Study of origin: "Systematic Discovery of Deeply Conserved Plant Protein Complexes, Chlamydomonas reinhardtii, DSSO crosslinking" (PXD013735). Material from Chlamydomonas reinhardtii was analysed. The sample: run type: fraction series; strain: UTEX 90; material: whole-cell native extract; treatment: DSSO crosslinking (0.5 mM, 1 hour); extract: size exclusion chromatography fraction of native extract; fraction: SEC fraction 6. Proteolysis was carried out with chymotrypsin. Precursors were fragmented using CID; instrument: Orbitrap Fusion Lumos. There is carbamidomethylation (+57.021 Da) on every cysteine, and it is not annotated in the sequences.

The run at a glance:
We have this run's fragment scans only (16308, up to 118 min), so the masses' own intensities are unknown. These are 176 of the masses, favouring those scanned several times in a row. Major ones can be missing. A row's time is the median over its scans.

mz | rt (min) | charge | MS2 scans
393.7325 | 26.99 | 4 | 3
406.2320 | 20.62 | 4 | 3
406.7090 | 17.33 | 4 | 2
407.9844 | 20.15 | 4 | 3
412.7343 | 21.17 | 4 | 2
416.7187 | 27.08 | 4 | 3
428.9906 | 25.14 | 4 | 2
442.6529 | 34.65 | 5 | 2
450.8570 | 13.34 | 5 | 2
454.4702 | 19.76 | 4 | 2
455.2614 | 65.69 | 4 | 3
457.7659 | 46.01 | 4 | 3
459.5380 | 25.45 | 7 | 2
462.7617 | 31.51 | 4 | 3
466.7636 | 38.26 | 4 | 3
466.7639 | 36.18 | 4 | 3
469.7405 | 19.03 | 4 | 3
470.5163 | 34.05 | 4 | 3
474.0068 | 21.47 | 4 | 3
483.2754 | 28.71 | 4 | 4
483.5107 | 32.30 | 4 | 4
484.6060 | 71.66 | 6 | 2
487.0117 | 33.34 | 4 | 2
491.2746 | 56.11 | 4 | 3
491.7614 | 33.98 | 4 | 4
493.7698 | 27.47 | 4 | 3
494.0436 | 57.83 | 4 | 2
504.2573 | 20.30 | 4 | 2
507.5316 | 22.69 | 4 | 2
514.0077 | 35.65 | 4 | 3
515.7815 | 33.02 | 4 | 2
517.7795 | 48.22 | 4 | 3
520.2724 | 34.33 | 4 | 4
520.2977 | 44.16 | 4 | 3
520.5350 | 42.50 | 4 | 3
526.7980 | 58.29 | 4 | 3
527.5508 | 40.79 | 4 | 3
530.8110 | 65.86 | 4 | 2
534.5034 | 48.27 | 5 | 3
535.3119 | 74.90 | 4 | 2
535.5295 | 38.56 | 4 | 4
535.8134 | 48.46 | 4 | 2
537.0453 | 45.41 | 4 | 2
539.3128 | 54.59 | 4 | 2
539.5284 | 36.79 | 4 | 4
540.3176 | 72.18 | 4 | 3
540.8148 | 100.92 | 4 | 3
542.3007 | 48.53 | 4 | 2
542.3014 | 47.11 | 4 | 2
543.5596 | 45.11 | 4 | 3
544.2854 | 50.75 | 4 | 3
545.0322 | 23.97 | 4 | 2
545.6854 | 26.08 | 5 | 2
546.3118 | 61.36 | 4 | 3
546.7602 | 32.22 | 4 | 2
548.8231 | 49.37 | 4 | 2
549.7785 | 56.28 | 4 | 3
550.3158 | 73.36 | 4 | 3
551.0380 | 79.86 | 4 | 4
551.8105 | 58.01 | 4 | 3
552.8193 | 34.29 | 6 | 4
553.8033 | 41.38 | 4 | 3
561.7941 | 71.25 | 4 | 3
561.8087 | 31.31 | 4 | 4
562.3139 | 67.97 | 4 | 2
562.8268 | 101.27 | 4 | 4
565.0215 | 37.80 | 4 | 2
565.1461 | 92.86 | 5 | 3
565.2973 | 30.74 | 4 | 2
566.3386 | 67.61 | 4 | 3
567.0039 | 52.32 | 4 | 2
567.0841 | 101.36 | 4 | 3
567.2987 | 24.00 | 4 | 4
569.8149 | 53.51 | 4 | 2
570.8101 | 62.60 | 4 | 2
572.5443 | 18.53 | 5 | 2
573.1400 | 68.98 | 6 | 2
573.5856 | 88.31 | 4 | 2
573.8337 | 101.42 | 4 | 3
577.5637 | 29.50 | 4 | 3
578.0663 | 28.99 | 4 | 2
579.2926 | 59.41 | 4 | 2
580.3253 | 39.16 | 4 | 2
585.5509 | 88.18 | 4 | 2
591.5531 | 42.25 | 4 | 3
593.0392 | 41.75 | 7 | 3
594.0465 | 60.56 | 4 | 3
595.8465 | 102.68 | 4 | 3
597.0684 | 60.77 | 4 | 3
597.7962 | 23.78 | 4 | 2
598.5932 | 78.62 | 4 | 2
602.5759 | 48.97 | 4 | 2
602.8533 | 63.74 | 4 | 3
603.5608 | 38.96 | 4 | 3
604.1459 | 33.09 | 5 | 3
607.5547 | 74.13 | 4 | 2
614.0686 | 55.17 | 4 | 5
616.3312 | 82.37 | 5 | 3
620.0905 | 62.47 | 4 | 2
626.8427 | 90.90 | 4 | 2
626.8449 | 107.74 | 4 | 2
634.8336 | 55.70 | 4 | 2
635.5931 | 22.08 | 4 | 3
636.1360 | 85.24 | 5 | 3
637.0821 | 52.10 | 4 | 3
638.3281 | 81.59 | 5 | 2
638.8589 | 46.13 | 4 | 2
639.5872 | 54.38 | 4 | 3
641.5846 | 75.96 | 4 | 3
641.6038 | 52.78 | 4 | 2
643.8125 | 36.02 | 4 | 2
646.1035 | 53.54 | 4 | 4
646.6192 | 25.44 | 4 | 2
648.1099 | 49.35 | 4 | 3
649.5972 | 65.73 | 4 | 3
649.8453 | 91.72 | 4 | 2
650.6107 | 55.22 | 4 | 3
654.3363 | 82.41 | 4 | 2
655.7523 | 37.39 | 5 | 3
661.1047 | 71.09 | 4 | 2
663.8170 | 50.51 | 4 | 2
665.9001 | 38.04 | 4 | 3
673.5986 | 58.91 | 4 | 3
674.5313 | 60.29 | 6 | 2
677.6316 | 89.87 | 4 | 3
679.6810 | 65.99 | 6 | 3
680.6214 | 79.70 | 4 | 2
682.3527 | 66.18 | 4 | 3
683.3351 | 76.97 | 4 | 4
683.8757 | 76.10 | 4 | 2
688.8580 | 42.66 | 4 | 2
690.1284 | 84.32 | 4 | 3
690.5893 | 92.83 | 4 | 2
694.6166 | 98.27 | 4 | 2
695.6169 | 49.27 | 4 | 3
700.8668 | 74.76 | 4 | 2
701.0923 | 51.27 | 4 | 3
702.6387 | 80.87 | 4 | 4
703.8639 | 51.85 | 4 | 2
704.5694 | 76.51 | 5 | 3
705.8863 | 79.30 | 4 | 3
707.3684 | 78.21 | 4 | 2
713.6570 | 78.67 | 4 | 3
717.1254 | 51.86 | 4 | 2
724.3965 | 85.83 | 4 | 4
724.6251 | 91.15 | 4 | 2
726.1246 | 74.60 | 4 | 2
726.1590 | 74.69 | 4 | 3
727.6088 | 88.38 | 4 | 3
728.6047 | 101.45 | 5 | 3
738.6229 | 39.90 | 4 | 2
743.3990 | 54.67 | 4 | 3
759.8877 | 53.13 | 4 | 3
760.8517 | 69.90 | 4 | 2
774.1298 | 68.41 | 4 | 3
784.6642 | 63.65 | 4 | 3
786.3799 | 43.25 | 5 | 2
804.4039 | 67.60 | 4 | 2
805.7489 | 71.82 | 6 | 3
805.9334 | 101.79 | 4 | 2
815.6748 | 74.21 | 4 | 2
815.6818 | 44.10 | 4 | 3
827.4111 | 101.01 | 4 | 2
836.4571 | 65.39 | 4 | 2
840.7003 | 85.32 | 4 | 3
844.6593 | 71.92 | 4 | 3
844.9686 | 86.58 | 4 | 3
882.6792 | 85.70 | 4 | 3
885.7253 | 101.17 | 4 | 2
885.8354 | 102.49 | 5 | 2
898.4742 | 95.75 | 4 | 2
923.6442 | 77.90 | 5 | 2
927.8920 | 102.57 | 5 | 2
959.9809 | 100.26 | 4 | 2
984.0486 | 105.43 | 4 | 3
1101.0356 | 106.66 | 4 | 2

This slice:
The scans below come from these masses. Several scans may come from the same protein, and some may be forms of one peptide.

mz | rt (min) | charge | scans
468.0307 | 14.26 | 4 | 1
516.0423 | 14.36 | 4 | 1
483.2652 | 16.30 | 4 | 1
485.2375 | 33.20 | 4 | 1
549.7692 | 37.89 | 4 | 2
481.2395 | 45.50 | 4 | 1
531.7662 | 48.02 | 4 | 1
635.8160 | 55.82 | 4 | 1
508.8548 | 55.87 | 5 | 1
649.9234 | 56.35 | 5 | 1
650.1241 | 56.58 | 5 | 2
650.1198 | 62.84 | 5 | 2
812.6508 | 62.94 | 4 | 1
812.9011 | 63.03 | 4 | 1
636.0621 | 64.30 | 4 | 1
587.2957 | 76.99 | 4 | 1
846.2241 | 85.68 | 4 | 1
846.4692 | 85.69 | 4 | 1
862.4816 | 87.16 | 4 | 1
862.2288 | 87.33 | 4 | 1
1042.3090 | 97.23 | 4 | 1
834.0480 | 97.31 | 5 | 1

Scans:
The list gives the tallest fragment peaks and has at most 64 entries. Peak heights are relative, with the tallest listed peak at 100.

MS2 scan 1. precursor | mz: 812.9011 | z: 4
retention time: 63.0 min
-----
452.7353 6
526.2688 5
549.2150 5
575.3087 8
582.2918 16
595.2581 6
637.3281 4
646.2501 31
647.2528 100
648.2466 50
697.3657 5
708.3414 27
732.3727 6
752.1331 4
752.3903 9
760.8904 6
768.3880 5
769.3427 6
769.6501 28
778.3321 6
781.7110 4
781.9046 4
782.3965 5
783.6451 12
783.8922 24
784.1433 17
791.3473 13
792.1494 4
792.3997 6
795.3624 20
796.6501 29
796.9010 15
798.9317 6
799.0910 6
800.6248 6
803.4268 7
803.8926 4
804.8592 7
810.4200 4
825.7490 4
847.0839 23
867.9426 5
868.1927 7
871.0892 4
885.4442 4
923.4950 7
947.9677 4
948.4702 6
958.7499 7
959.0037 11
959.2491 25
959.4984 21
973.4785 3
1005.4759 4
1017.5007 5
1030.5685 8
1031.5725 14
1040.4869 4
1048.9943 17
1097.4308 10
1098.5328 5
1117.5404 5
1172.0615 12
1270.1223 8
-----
Rank 1: N[+0.9840]GREHIPVFVSDQM[+15.9949]VGHRLGEFSPTRTY isolated at M+2
Conf.: high, 90%
Peak assignments: y5 637.3281; y12^2+ 732.3727; y13^2+ 760.8904; y14^2+ 810.4200; y16^2+ 947.9677; y17^2+ 1005.4759; y18^2+ 1048.9943; y19^2+ 1098.5328; y20^2+ 1172.0615; y20^3+ 781.7110; y22^2+ 1270.1223; y22^3+ 847.0839; y25^3+ 973.4785; y27^4+ 783.6451; b5 595.2581; b6 708.3414; b8^2+ 452.7353; b9^2+ 526.2688; y27^4+ iso1 783.8922; y27^4+ iso2 784.1433; y16^2+ iso1 948.4702

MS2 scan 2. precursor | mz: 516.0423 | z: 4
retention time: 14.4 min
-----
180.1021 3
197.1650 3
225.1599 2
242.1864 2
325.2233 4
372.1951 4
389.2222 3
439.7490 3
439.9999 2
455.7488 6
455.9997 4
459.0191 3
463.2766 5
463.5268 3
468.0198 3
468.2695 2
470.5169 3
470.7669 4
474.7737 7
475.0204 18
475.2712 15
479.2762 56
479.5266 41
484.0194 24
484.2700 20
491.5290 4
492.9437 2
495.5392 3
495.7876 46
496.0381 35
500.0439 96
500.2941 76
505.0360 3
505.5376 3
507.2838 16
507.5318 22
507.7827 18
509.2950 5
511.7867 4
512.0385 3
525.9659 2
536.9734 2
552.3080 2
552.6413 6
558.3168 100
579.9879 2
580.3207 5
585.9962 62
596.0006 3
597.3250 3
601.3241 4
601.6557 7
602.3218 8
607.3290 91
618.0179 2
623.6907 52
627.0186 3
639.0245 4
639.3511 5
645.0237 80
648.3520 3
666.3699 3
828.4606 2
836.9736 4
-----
Rank 1: KIM[+15.9949]PVQKQTRAGQRTRF
Conf.: moderate, 75%
Peak assignments: y12^3+ 492.9437; y13^3+ 525.9659; y14^2+ 836.9736; y14^3+ 558.3168; y15^3+ 607.3290; y15^4+ 455.7488; y16^3+ 645.0237; y16^4+ 484.0194; b2 242.1864; b3 389.2222; y10-17^2+ 602.3218; y11-17^2+ 666.3699; y14-17^2+ 828.4606; b2-17 225.1599; b3-64 325.2233; b3-17 372.1951; b4-18 468.2695; precursor-64^4+ 500.0439; precursor-17^4+ 511.7867; y15^4+ iso1 455.9997; y16^4+ iso1 484.2700; precursor-64^4+ iso1 500.2941; precursor-17^4+ iso1 512.0385

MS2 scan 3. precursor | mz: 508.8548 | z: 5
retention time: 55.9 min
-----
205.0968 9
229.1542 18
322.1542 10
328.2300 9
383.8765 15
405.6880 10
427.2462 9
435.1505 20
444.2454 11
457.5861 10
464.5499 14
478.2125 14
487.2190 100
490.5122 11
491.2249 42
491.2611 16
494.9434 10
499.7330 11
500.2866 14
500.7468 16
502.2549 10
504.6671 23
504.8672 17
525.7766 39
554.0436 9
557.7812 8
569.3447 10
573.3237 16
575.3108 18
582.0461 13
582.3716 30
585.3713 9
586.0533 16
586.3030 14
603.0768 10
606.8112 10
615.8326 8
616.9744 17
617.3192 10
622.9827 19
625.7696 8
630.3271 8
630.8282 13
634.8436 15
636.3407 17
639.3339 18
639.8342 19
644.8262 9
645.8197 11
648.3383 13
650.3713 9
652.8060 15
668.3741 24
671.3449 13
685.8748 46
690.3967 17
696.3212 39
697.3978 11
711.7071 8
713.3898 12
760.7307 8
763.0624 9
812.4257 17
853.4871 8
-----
Rank 1: NGREHIPVFVSDQM[+15.9949]VGHRLGEF
Conf.: low, 60%
Peak assignments: y11^2+ 652.8060; y12^2+ 696.3212; y12^3+ 464.5499; b9^2+ 525.7766; b10^2+ 575.3108; b10^3+ 383.8765

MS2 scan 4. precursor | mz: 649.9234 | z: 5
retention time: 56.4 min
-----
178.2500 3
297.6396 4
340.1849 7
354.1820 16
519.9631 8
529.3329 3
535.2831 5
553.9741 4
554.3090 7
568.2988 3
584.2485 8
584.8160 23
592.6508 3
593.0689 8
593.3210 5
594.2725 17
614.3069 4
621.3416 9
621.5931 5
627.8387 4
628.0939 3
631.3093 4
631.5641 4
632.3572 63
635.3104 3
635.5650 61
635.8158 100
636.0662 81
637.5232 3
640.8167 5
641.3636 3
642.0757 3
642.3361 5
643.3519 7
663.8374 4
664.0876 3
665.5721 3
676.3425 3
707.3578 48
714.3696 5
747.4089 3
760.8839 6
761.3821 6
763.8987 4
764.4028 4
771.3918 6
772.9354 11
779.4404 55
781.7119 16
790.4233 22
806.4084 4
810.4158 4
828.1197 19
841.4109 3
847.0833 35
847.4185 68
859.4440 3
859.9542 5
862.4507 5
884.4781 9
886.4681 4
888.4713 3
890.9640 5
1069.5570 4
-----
Rank 1: NGREHIPVFVSDQM[+15.9949]VGHRLGEFSPTRTY
Conf.: high, 90%
Peak assignments: y11^2+ 663.8374; y13^2+ 760.8839; y14^2+ 810.4158; y20^3+ 781.7119; y22^3+ 847.0833; b5 594.2725; b5^2+ 297.6396; b6 707.3578; b6^2+ 354.1820; b12^2+ 676.3425; b22^3+ 841.4109; y13^2+ iso1 761.3821; y22^3+ iso1 847.4185

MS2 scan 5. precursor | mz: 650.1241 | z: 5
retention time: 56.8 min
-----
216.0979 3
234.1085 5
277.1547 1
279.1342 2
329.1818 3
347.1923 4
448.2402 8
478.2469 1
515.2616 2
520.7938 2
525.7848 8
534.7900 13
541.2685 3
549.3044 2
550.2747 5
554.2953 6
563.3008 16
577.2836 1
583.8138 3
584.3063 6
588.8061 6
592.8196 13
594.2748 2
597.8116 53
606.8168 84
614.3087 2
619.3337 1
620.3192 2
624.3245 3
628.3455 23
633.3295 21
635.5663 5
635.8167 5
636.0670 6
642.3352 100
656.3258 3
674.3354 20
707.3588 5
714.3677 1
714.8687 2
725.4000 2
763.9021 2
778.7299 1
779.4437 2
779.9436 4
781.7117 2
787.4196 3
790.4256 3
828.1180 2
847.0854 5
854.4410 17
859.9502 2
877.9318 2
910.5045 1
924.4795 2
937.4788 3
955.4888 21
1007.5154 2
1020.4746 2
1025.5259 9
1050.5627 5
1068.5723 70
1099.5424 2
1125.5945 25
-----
Rank 1: NGREHIPVFVSDQM[+15.9949]VGHRLGEFSPTRTY isolated at M+1
Conf.: low, 55%
Peak assignments: y20^3+ 781.7117; y22^3+ 847.0854; b5 594.2748; b6 707.3588; y10-17^2+ 577.2836

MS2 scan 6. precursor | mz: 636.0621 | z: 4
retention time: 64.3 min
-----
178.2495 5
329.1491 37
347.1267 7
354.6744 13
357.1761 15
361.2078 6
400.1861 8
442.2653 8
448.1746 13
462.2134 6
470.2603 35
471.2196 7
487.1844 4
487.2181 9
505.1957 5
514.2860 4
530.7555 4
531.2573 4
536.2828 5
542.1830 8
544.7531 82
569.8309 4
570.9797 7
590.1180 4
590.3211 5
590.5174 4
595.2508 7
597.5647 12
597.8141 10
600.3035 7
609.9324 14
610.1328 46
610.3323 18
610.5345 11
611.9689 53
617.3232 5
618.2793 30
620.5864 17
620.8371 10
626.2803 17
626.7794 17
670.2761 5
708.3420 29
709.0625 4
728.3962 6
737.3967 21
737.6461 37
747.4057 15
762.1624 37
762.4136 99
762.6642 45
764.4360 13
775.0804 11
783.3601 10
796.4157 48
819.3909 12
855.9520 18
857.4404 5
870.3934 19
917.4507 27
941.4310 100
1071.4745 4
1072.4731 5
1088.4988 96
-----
Rank 1: no reliable match

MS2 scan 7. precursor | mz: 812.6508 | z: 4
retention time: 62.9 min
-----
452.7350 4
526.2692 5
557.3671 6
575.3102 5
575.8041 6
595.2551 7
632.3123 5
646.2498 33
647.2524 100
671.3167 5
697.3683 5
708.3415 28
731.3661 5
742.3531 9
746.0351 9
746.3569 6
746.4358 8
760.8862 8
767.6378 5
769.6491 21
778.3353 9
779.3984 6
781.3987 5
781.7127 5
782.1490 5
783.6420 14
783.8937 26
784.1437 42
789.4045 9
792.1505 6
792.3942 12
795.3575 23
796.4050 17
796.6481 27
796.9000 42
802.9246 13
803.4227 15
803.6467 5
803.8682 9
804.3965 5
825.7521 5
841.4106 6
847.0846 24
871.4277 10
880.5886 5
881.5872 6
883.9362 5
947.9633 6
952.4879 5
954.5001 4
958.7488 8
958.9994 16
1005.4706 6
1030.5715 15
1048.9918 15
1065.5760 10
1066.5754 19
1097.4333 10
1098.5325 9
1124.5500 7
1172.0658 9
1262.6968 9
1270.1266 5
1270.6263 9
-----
Rank 1: N[+0.9840]GREHIPVFVSDQM[+15.9949]VGHRLGEFSPTRTY isolated at M+1
Conf.: high, 90%
Peak assignments: y7 871.4277; y13^2+ 760.8862; y15^2+ 883.9362; y16^2+ 947.9633; y16^3+ 632.3123; y17^2+ 1005.4706; y18^2+ 1048.9918; y19^2+ 1098.5325; y20^2+ 1172.0658; y20^3+ 781.7127; y22^2+ 1270.1266; y22^3+ 847.0846; y27^4+ 783.6420; b5 595.2551; b6 708.3415; b8^2+ 452.7350; b9^2+ 526.2692; b10^2+ 575.8041; precursor-64^4+ 796.4050; y27^4+ iso1 783.8937; y27^4+ iso2 784.1437; y22^2+ iso1 1270.6263

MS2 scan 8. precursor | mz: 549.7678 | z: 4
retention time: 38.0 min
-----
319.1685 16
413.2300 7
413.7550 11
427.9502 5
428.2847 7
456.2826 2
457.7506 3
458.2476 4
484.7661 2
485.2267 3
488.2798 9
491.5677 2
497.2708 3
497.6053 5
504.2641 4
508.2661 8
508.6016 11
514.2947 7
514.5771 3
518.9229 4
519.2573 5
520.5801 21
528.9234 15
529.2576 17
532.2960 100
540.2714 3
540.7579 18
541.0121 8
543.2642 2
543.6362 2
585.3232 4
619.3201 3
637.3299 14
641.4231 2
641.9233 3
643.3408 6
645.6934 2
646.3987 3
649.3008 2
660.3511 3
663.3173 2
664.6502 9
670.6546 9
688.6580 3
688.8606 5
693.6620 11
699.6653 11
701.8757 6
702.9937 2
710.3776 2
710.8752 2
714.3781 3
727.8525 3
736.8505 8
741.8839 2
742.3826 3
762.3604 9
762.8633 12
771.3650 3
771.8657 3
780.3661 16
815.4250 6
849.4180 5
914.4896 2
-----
Rank 1: VSDQM[+15.9949]VGHRLGEFSPTRTY
Conf.: high, 90%
Peak assignments: y5 637.3299; y5^2+ 319.1685; y17^3+ 670.6546; y18^3+ 699.6653; b12^2+ 663.3173; b13^2+ 736.8505; b13^3+ 491.5677; b14^2+ 780.3661; b14^3+ 520.5801; y5-18 619.3201; b13-18^2+ 727.8525; b14-18^2+ 771.3650; b14-18^2+ iso1 771.8657

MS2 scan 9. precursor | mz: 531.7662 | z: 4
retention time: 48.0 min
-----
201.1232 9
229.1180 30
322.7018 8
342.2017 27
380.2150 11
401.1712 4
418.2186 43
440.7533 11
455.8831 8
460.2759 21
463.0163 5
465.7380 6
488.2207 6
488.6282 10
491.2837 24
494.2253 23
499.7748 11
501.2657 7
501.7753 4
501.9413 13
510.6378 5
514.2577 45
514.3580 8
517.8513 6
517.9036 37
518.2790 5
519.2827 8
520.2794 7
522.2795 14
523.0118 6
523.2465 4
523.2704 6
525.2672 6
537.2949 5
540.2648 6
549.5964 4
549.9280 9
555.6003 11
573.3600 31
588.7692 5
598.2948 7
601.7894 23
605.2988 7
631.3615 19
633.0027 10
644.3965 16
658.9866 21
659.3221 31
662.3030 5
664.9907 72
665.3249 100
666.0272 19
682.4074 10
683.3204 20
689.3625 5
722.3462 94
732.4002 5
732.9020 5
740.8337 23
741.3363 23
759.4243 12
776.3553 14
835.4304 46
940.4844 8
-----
Rank 1: AKGKPIM[+15.9949]TDEDYDALKAEL
Conf.: high, 90%
Peak assignments: y4 460.2759; y5 573.3600; y6 644.3965; y6^2+ 322.7018; y7 759.4243; y7^2+ 380.2150; b11^2+ 601.7894; b12^2+ 683.3204; b12^3+ 455.8831; b13^2+ 740.8337; b13^3+ 494.2253; b14^2+ 776.3553; b14^3+ 517.9036; b15^3+ 555.6003; b16^3+ 598.2948; b18^3+ 664.9907; b9-18 940.4844; b18^3+ iso1 665.3249; b13^2+ iso1 741.3363

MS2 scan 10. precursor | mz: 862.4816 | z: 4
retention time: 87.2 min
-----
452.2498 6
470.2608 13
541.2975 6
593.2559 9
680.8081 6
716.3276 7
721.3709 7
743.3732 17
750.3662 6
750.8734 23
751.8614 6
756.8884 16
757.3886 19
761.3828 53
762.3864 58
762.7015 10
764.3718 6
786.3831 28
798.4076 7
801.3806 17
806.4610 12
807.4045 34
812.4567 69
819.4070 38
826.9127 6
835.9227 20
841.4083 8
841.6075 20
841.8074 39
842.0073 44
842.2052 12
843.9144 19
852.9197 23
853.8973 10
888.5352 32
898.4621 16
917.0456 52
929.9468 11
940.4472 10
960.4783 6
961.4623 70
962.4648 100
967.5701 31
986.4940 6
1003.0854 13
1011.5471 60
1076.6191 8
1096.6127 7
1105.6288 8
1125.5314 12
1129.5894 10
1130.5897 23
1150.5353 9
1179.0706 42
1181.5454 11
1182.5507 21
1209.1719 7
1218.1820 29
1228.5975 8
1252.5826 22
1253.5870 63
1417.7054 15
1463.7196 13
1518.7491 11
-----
Rank 1: KAALEAEGGALPEGFATGPGGEIIVEKVVQVPKAL isolated at M+1
Conf.: low, 60%
Peak assignments: y17^2+ 888.5352; y18^2+ 917.0456; y19^2+ 967.5701; y20^2+ 1003.0854; y21^2+ 1076.6191; y24^2+ 1218.1820; y24^3+ 812.4567; b10 898.4621; b11 1011.5471; b15^2+ 721.3709; b16^2+ 756.8884; b17^2+ 807.4045; b18^2+ 835.9227; y22-17^2+ 1096.6127; y24-18^2+ 1209.1719; b17-18^2+ 798.4076; b18-18^2+ 826.9127; b16^2+ iso1 757.3886

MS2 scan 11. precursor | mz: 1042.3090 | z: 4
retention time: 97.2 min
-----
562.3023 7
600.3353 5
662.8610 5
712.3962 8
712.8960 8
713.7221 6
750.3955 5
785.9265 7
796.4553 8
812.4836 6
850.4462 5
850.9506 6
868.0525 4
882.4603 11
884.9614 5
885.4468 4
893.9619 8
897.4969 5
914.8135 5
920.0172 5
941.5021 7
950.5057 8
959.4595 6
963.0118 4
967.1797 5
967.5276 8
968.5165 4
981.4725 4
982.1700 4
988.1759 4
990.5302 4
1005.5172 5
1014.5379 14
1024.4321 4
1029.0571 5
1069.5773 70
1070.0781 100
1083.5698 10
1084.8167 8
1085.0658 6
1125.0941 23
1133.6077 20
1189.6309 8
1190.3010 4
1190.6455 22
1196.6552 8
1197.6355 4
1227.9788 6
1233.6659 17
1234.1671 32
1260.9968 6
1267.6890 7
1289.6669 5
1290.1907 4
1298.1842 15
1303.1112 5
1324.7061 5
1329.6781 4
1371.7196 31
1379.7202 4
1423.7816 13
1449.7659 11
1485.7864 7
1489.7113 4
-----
Rank 1: SVAKVDPVTGEIAGVFESIQPSDTDLGAKPPKDIKVTGLW isolated at M+1
Conf.: high, 90%
Peak assignments: y17^2+ 920.0172; y20^2+ 1069.5773; y21^2+ 1133.6077; y23^2+ 1233.6659; y24^2+ 1298.1842; y25^2+ 1371.7196; y25^3+ 914.8135; y27^2+ 1449.7659; y28^3+ 990.5302; b6 600.3353; b8 796.4553; b9 897.4969; b11 1083.5698; b12 1196.6552; b13 1267.6890; b14 1324.7061; b14^2+ 662.8610; b15 1423.7816; b15^2+ 712.3962; b16^2+ 785.9265; b17^2+ 850.4462; b18^2+ 893.9619; b19^2+ 950.5057; b20^2+ 1014.5379; b35^3+ 1197.6355; y18-18^2+ 968.5165; y21-17^2+ 1125.0941; y24-17^2+ 1289.6669; b18-18^2+ 884.9614; b18-17^2+ 885.4468; b19-18^2+ 941.5021; b20-18^2+ 1005.5172; b15^2+ iso1 712.8960; b17^2+ iso1 850.9506; y20^2+ iso1 1070.0781; y23^2+ iso1 1234.1671

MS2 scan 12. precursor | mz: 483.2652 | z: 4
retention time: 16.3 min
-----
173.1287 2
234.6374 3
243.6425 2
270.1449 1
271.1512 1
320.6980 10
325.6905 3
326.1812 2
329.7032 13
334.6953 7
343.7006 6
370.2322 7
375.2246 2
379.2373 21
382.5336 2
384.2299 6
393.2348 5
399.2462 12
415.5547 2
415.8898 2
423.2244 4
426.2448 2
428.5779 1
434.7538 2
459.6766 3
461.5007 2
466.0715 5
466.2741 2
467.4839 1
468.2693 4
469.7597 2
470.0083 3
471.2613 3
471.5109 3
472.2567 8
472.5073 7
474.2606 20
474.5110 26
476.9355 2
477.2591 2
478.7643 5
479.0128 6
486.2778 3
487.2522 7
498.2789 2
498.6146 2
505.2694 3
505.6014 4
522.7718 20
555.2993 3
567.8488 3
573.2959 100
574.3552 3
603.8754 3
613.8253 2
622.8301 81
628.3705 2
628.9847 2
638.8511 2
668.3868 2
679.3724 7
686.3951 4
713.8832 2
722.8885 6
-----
Rank 1: RNKSSIVTAQGPRCSIR
Conf.: very high, 99%
Peak assignments: y7^2+ 423.2244; y8^2+ 487.2522; y9^2+ 522.7718; y10^2+ 573.2959; y10^3+ 382.5336; y11^2+ 622.8301; y11^3+ 415.5547; y12^2+ 679.3724; y13^2+ 722.8885; b2 271.1512; b3 399.2462; b4 486.2778; b4^2+ 243.6425; b6 686.3951; b6^2+ 343.7006; b7^2+ 393.2348; y11-18^2+ 613.8253; y13-18^2+ 713.8832; b4-18 468.2693; b4-18^2+ 234.6374; b5-18 555.2993; b6-18 668.3868; b6-18^2+ 334.6953; b7-18^2+ 384.2299; b8-18^2+ 434.7538; precursor-18^4+ 478.7643; precursor-17^4+ 479.0128; y11^3+ iso1 415.8898

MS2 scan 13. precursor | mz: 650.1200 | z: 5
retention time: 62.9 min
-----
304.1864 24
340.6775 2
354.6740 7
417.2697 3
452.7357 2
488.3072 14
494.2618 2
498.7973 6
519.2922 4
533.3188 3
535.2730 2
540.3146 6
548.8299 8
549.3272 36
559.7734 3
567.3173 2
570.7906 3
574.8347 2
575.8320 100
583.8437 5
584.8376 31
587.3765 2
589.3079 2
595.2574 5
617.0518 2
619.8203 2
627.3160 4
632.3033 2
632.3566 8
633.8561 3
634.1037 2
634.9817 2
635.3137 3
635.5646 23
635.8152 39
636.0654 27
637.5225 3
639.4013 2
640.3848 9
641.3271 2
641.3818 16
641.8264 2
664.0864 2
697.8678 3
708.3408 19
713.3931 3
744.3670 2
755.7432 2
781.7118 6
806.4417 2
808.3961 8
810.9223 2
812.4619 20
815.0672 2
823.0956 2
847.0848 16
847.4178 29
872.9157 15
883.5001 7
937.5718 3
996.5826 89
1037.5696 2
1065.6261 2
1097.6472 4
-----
Rank 1: no reliable match

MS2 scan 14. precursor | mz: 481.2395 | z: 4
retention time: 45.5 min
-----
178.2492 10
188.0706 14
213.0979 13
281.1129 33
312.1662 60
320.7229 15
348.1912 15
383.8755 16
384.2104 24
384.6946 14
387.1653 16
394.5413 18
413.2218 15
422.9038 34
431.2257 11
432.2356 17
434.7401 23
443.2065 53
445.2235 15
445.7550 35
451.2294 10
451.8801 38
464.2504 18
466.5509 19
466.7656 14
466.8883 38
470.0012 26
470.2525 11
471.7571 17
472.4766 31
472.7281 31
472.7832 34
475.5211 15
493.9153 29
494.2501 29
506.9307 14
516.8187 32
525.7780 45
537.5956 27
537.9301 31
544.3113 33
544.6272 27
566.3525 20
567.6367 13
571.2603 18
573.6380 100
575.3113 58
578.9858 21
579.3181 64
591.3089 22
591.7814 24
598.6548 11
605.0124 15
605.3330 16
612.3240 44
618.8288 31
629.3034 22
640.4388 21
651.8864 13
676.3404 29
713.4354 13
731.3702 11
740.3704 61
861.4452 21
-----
Rank 1: NGREHIPVFVSDQMVGH
Conf.: high, 90%
Peak assignments: y2 213.0979; y3 312.1662; y4 443.2065; y5 571.2603; y7^2+ 387.1653; b9^2+ 525.7780; b10^2+ 575.3113; b10^3+ 383.8755; b11^2+ 618.8288; b12^2+ 676.3404; b12^3+ 451.2294; b13^2+ 740.3704; b13^3+ 493.9153; b14^3+ 537.5956; b13-18^2+ 731.3702; b13^3+ iso1 494.2501; b14^3+ iso1 537.9301

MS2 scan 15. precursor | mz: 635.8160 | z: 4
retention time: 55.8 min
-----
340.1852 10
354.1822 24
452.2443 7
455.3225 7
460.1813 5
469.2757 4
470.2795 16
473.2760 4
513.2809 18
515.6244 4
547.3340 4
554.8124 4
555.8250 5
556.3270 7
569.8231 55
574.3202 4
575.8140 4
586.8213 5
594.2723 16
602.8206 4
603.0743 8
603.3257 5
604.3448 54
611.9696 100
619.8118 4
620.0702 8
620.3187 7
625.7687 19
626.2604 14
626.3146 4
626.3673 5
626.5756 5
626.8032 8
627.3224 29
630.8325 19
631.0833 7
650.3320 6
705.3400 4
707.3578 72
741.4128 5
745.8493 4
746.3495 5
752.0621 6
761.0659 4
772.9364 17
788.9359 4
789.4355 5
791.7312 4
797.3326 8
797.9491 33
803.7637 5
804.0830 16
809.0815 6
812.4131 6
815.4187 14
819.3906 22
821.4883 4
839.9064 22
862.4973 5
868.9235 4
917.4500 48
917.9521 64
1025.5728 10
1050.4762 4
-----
Against scan 4, this peptide measures about 705.35 Da lighter. Shared peaks include that scan's b5, b6 and b6^2+. Moved by the same mass, divided by the ion's charge: that scan's y22^3+ to 611.9696 (y16^3+ here).
Rank 1: NGREHIPVFVSDQM[+15.9949]VGHRLGEF
Conf.: high, 90%
Peak assignments: y7 815.4187; y13^2+ 745.8493; y14^2+ 819.3906; y15^2+ 868.9235; y16^2+ 917.4500; y16^3+ 611.9696; b5 594.2723; b6 707.3578; b6^2+ 354.1822; b8^2+ 452.2443; y5-18 603.3257; y13^2+ iso1 746.3495; y16^2+ iso1 917.9521

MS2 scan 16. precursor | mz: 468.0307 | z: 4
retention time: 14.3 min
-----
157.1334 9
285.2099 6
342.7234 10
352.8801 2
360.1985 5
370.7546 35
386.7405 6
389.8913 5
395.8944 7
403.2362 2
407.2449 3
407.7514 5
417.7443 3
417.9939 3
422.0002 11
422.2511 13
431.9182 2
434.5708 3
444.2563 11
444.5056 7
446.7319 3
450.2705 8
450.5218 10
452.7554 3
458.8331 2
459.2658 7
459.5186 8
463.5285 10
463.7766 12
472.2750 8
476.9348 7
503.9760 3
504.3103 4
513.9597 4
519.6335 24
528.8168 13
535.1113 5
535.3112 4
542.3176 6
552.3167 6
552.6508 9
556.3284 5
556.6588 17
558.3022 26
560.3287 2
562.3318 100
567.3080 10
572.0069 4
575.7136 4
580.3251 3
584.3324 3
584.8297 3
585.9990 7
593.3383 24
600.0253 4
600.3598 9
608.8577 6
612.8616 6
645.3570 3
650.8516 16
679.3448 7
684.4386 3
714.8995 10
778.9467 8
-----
Rank 1: AIKKKDEIERVAKANR
Conf.: very high, 99%
Peak assignments: y3 360.1985; y7^2+ 407.7514; y8^2+ 472.2750; y9^2+ 528.8168; y9^3+ 352.8801; y10^2+ 593.3383; y10^3+ 395.8944; y11^2+ 650.8516; y12^2+ 714.8995; y12^3+ 476.9348; y13^2+ 778.9467; y13^3+ 519.6335; y14^3+ 562.3318; y14^4+ 422.0002; y15^3+ 600.0253; y15^4+ 450.2705; b5^2+ 285.2099; b6 684.4386; b6^2+ 342.7234; b7^2+ 407.2449; b13^3+ 503.9760; y10-18^2+ 584.3324; y10-17^2+ 584.8297; a2 157.1334; precursor-18^4+ 463.5285; precursor-17^4+ 463.7766; y14^4+ iso1 422.2511; y15^4+ iso1 450.5218; b13^3+ iso1 504.3103

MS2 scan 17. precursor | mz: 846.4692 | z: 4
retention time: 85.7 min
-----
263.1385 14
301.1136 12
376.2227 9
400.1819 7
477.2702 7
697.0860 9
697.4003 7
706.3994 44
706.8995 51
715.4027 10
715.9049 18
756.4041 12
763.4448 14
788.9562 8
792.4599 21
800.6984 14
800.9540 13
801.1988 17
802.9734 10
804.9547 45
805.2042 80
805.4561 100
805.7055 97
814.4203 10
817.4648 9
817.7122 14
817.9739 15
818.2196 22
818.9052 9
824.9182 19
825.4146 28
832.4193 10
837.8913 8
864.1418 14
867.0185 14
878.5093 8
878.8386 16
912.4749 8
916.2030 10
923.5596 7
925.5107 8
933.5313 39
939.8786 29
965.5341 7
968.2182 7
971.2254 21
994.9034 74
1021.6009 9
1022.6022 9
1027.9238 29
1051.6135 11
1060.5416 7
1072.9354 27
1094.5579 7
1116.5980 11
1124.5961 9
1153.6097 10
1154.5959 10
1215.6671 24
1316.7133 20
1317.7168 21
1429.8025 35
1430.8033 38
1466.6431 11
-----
Rank 1: DNAVALPARADAEELLKENVKITKALKGSAVF isolated at M+1
Conf.: high, 85%
Peak assignments: y8 792.4599; y10 1021.6009; y15^2+ 802.9734; y16^2+ 867.0185; y17^2+ 923.5596; y21^3+ 763.4448; y26^3+ 933.5313; y27^3+ 971.2254; y28^3+ 994.9034; y29^3+ 1027.9238; y30^3+ 1051.6135; y30^4+ 788.9562; y31^4+ 817.4648; b3 301.1136; b4 400.1819; b11 1094.5579; b20^2+ 1060.5416; b21^2+ 1124.5961; b24^3+ 864.1418; b26^3+ 925.5107; b27^3+ 968.2182; b31^3+ 1072.9354; y31^4+ iso1 817.7122; y10 iso1 1022.6022

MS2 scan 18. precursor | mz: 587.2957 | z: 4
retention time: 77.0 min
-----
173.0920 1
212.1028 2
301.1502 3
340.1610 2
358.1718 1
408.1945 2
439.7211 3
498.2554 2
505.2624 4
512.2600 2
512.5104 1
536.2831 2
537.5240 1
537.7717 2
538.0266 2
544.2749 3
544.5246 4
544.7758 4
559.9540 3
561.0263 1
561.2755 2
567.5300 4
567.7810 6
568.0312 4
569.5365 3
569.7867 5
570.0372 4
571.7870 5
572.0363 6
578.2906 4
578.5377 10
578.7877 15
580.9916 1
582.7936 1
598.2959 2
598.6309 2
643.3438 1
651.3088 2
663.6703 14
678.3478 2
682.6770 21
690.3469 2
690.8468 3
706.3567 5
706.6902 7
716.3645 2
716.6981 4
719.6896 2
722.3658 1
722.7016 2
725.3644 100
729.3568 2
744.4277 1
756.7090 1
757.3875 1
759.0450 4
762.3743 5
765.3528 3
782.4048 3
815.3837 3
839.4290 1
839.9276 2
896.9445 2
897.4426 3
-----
Rank 1: ATGAGPVDNLAAHLKDPWHVNY
Conf.: very high, 99%
Peak assignments: y6 815.3837; y6^2+ 408.1945; y11^2+ 690.3469; y13^2+ 782.4048; y14^2+ 839.4290; y14^3+ 559.9540; y15^2+ 896.9445; y15^3+ 598.2959; y17^3+ 663.6703; y18^3+ 682.6770; y19^3+ 706.3567; y20^3+ 725.3644; y20^4+ 544.2749; y21^3+ 759.0450; y21^4+ 569.5365; b2 173.0920; b4 301.1502; b5 358.1718; b21^3+ 722.3658; b3-18 212.1028; b5-18 340.1610; b7-18 536.2831; b8-18 651.3088; b9-18 765.3528; b16-18^2+ 757.3875; precursor-18^4+ 582.7936; y20^4+ iso1 544.5246; y20^4+ iso2 544.7758; y21^4+ iso1 569.7867; y21^4+ iso2 570.0372; y15^3+ iso1 598.6309; y11^2+ iso1 690.8468; y19^3+ iso1 706.6902; b21^3+ iso1 722.7016; y14^2+ iso1 839.9276; y15^2+ iso1 897.4426

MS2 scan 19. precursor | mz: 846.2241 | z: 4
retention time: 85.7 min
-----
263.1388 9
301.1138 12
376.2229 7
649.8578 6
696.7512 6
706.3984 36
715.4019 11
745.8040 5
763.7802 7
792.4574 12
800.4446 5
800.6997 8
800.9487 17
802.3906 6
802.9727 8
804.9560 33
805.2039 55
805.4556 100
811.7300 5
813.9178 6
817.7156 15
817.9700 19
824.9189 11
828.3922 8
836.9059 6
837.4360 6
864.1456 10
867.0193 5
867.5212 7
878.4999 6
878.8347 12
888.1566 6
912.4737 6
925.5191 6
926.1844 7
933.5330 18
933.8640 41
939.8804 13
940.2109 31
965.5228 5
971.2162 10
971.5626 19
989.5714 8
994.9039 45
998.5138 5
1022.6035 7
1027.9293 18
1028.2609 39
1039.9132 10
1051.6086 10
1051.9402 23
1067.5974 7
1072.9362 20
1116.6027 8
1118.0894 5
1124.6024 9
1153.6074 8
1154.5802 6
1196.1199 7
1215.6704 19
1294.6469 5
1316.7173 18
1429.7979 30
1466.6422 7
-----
Rank 1: DNAVALPARADAEELLKENVKITKALKGSAVF
Conf.: high, 90%
Peak assignments: y8 792.4574; y15^2+ 802.9727; y16^2+ 867.0193; y19^3+ 696.7512; y26^3+ 933.5330; y27^3+ 971.2162; y28^3+ 994.9039; y29^3+ 1027.9293; y30^3+ 1051.6086; b3 301.1138; b13 1294.6469; b21^2+ 1124.6024; b24^3+ 864.1456; b26^3+ 925.5191; b30^3+ 1039.9132; b31^3+ 1072.9362; y16^2+ iso1 867.5212; y26^3+ iso1 933.8640; y29^3+ iso1 1028.2609; y30^3+ iso1 1051.9402

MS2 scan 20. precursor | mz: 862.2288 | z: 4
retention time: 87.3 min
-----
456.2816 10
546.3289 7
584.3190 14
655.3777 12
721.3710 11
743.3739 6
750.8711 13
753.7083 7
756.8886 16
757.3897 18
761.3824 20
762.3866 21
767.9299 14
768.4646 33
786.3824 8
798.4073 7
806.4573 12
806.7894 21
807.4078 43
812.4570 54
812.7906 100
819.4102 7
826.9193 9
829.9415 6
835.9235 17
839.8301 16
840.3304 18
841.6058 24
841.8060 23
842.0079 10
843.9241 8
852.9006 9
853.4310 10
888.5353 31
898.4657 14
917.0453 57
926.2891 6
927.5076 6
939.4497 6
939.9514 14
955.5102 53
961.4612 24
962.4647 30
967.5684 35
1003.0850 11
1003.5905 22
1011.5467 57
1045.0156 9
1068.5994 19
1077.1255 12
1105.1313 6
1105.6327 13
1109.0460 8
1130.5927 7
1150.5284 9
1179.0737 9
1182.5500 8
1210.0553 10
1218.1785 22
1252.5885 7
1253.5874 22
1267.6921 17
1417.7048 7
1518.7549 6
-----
Rank 1: KAALEAEGGALPEGFATGPGGEIIVEKVVQVPKAL
Conf.: low, 60%
Peak assignments: y17^2+ 888.5353; y18^2+ 917.0453; y19^2+ 967.5684; y20^2+ 1003.0850; y22^2+ 1105.1313; y24^2+ 1218.1785; y24^3+ 812.4570; b10 898.4657; b11 1011.5467; b15^2+ 721.3710; b16^2+ 756.8886; b17^2+ 807.4078; b18^2+ 835.9235; b17-18^2+ 798.4073; b18-18^2+ 826.9193; internal VEKV 456.2816; b16^2+ iso1 757.3897; y24^3+ iso1 812.7906; y20^2+ iso1 1003.5905; y22^2+ iso1 1105.6327

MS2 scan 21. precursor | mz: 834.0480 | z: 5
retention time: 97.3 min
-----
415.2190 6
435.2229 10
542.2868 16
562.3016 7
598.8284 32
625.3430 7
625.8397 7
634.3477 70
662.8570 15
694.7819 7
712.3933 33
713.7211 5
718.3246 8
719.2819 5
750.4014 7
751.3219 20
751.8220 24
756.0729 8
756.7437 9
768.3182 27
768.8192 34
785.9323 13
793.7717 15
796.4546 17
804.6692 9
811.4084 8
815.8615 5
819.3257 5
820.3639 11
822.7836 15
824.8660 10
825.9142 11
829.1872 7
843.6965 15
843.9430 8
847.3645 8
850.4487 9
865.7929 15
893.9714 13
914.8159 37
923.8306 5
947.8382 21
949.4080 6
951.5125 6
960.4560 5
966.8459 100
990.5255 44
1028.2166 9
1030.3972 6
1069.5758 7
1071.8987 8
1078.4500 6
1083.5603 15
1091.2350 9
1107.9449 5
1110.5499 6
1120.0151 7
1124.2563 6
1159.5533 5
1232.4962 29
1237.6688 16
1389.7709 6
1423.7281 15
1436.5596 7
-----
Rank 1: SVAKVDPVTGEIAGVFESIQPSDTDLGAKPPKDIKVTGLW isolated at M+1
Conf.: high, 90%
Peak assignments: y20^2+ 1069.5758; y21^3+ 756.0729; y22^3+ 793.7717; y23^3+ 822.7836; y24^3+ 865.7929; y25^3+ 914.8159; y26^3+ 947.8382; y27^3+ 966.8459; y28^3+ 990.5255; y29^3+ 1028.2166; b8 796.4546; b11 1083.5603; b11^2+ 542.2868; b12^2+ 598.8284; b13^2+ 634.3477; b14^2+ 662.8570; b15^2+ 712.3933; b16^2+ 785.9323; b17^2+ 850.4487; b18^2+ 893.9714; b13-18^2+ 625.3430; b13-17^2+ 625.8397

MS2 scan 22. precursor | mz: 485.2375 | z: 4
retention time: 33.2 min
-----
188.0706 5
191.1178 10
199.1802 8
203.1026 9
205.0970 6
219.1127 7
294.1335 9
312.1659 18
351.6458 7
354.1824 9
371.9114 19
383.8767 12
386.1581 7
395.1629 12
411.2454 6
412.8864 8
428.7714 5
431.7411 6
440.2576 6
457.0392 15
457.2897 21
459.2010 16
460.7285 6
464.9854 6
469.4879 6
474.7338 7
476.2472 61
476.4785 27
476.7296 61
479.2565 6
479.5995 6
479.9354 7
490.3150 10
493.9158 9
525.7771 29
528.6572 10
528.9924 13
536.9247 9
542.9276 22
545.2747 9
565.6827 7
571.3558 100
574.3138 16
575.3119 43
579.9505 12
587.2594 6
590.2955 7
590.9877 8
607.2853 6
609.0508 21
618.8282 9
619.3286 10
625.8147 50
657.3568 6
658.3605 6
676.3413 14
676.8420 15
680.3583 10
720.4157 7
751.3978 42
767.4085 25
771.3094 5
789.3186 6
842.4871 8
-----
Against scan 14, the neutral mass is about 15.99 Da heavier. The peaks in common include scan 14's b9^2+, b10^2+, b10^3+, b11^2+, b12^2+, b13^3+ and y3. Moved by the same mass, divided by the ion's charge: that scan's b14^3+ to 542.9276, y4 to 459.2010, y5 to 587.2594, y7^2+ to 395.1629.
Rank 1: NGREHIPVFVSDQM[+15.9949]VGH
Conf.: high, 90%
Peak assignments: y3 312.1659; y4 459.2010; y5 587.2594; y5^2+ 294.1335; y6^2+ 351.6458; y7 789.3186; y7^2+ 395.1629; b6^2+ 354.1824; b9^2+ 525.7771; b10^2+ 575.3119; b10^3+ 383.8767; b11^2+ 618.8282; b11^3+ 412.8864; b12^2+ 676.3413; b13^3+ 493.9158; b14^3+ 542.9276; y7-18 771.3094; y7-18^2+ 386.1581; y11-18^2+ 607.2853; b11^2+ iso1 619.3286; b12^2+ iso1 676.8420

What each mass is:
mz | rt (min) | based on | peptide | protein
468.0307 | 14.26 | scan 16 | AIKKKDEIERVAKANR | Small ribosomal subunit protein uS7 domain-containing protein (A0A2K3DQA6)
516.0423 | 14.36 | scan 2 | KIM[+15.9949]PVQKQTRAGQRTRF (uncertain) | Small ribosomal subunit protein uS5 (A0A2K3E794), if the peptide is right
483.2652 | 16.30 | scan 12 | RNKSSIVTAQGPRCSIR | Uncharacterized protein (A8ITK6)
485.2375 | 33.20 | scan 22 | NGREHIPVFVSDQM[+15.9949]VGH | rps19
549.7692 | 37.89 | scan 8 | VSDQM[+15.9949]VGHRLGEFSPTRTY | rps19
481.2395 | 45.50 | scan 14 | NGREHIPVFVSDQMVGH | rps19
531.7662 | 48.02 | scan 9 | AKGKPIM[+15.9949]TDEDYDALKAEL | Uncharacterized protein (A8ITK6)
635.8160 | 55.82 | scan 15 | NGREHIPVFVSDQM[+15.9949]VGHRLGEF | rps19
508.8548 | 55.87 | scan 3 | NGREHIPVFVSDQM[+15.9949]VGHRLGEF (uncertain) | rps19, if the peptide is right
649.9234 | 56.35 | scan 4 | NGREHIPVFVSDQM[+15.9949]VGHRLGEFSPTRTY | rps19
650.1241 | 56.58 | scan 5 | NGREHIPVFVSDQM[+15.9949]VGHRLGEFSPTRTY isolated at M+1 (uncertain) | rps19, if the peptide is right
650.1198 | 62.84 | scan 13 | not assigned | -
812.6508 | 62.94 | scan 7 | N[+0.9840]GREHIPVFVSDQM[+15.9949]VGHRLGEFSPTRTY isolated at M+1 | rps19
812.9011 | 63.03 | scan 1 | N[+0.9840]GREHIPVFVSDQM[+15.9949]VGHRLGEFSPTRTY isolated at M+2 | rps19
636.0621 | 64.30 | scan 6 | not assigned | -
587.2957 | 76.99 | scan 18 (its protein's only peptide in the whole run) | ATGAGPVDNLAAHLKDPWHVNY | LhcI-4 (rests on one peptide)
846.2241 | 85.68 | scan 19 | DNAVALPARADAEELLKENVKITKALKGSAVF | PSBO
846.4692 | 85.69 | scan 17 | DNAVALPARADAEELLKENVKITKALKGSAVF isolated at M+1 | PSBO
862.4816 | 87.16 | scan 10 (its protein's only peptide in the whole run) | KAALEAEGGALPEGFATGPGGEIIVEKVVQVPKAL isolated at M+1 (uncertain) | FLA8, if the peptide is right (rests on one peptide)
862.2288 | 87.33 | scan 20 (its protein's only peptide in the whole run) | KAALEAEGGALPEGFATGPGGEIIVEKVVQVPKAL (uncertain) | FLA8, if the peptide is right (rests on one peptide)
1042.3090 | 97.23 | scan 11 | SVAKVDPVTGEIAGVFESIQPSDTDLGAKPPKDIKVTGLW isolated at M+1 | PSBO
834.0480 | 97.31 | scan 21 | SVAKVDPVTGEIAGVFESIQPSDTDLGAKPPKDIKVTGLW isolated at M+1 | PSBO

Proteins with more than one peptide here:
- Scans 1, 4, 7, 8, 14, 15 and 22: 4 peptides of Small ribosomal subunit protein uS19c (rps19, P59776). These scans cover residues 53-80 of its 92 residues. Scans 3 and 5 may belong here too.
- Scans 9 and 12: 2 peptides of Uncharacterized protein (CHLRE_07g340200v5, A8ITK6). These scans cover residues 135-170 of its 333 residues.
- Scans 11, 17, 19 and 21: 2 peptides of Oxygen-evolving enhancer protein 1, chloroplastic (PSBO, P12853). These scans cover residues 215-286 of its 291 residues.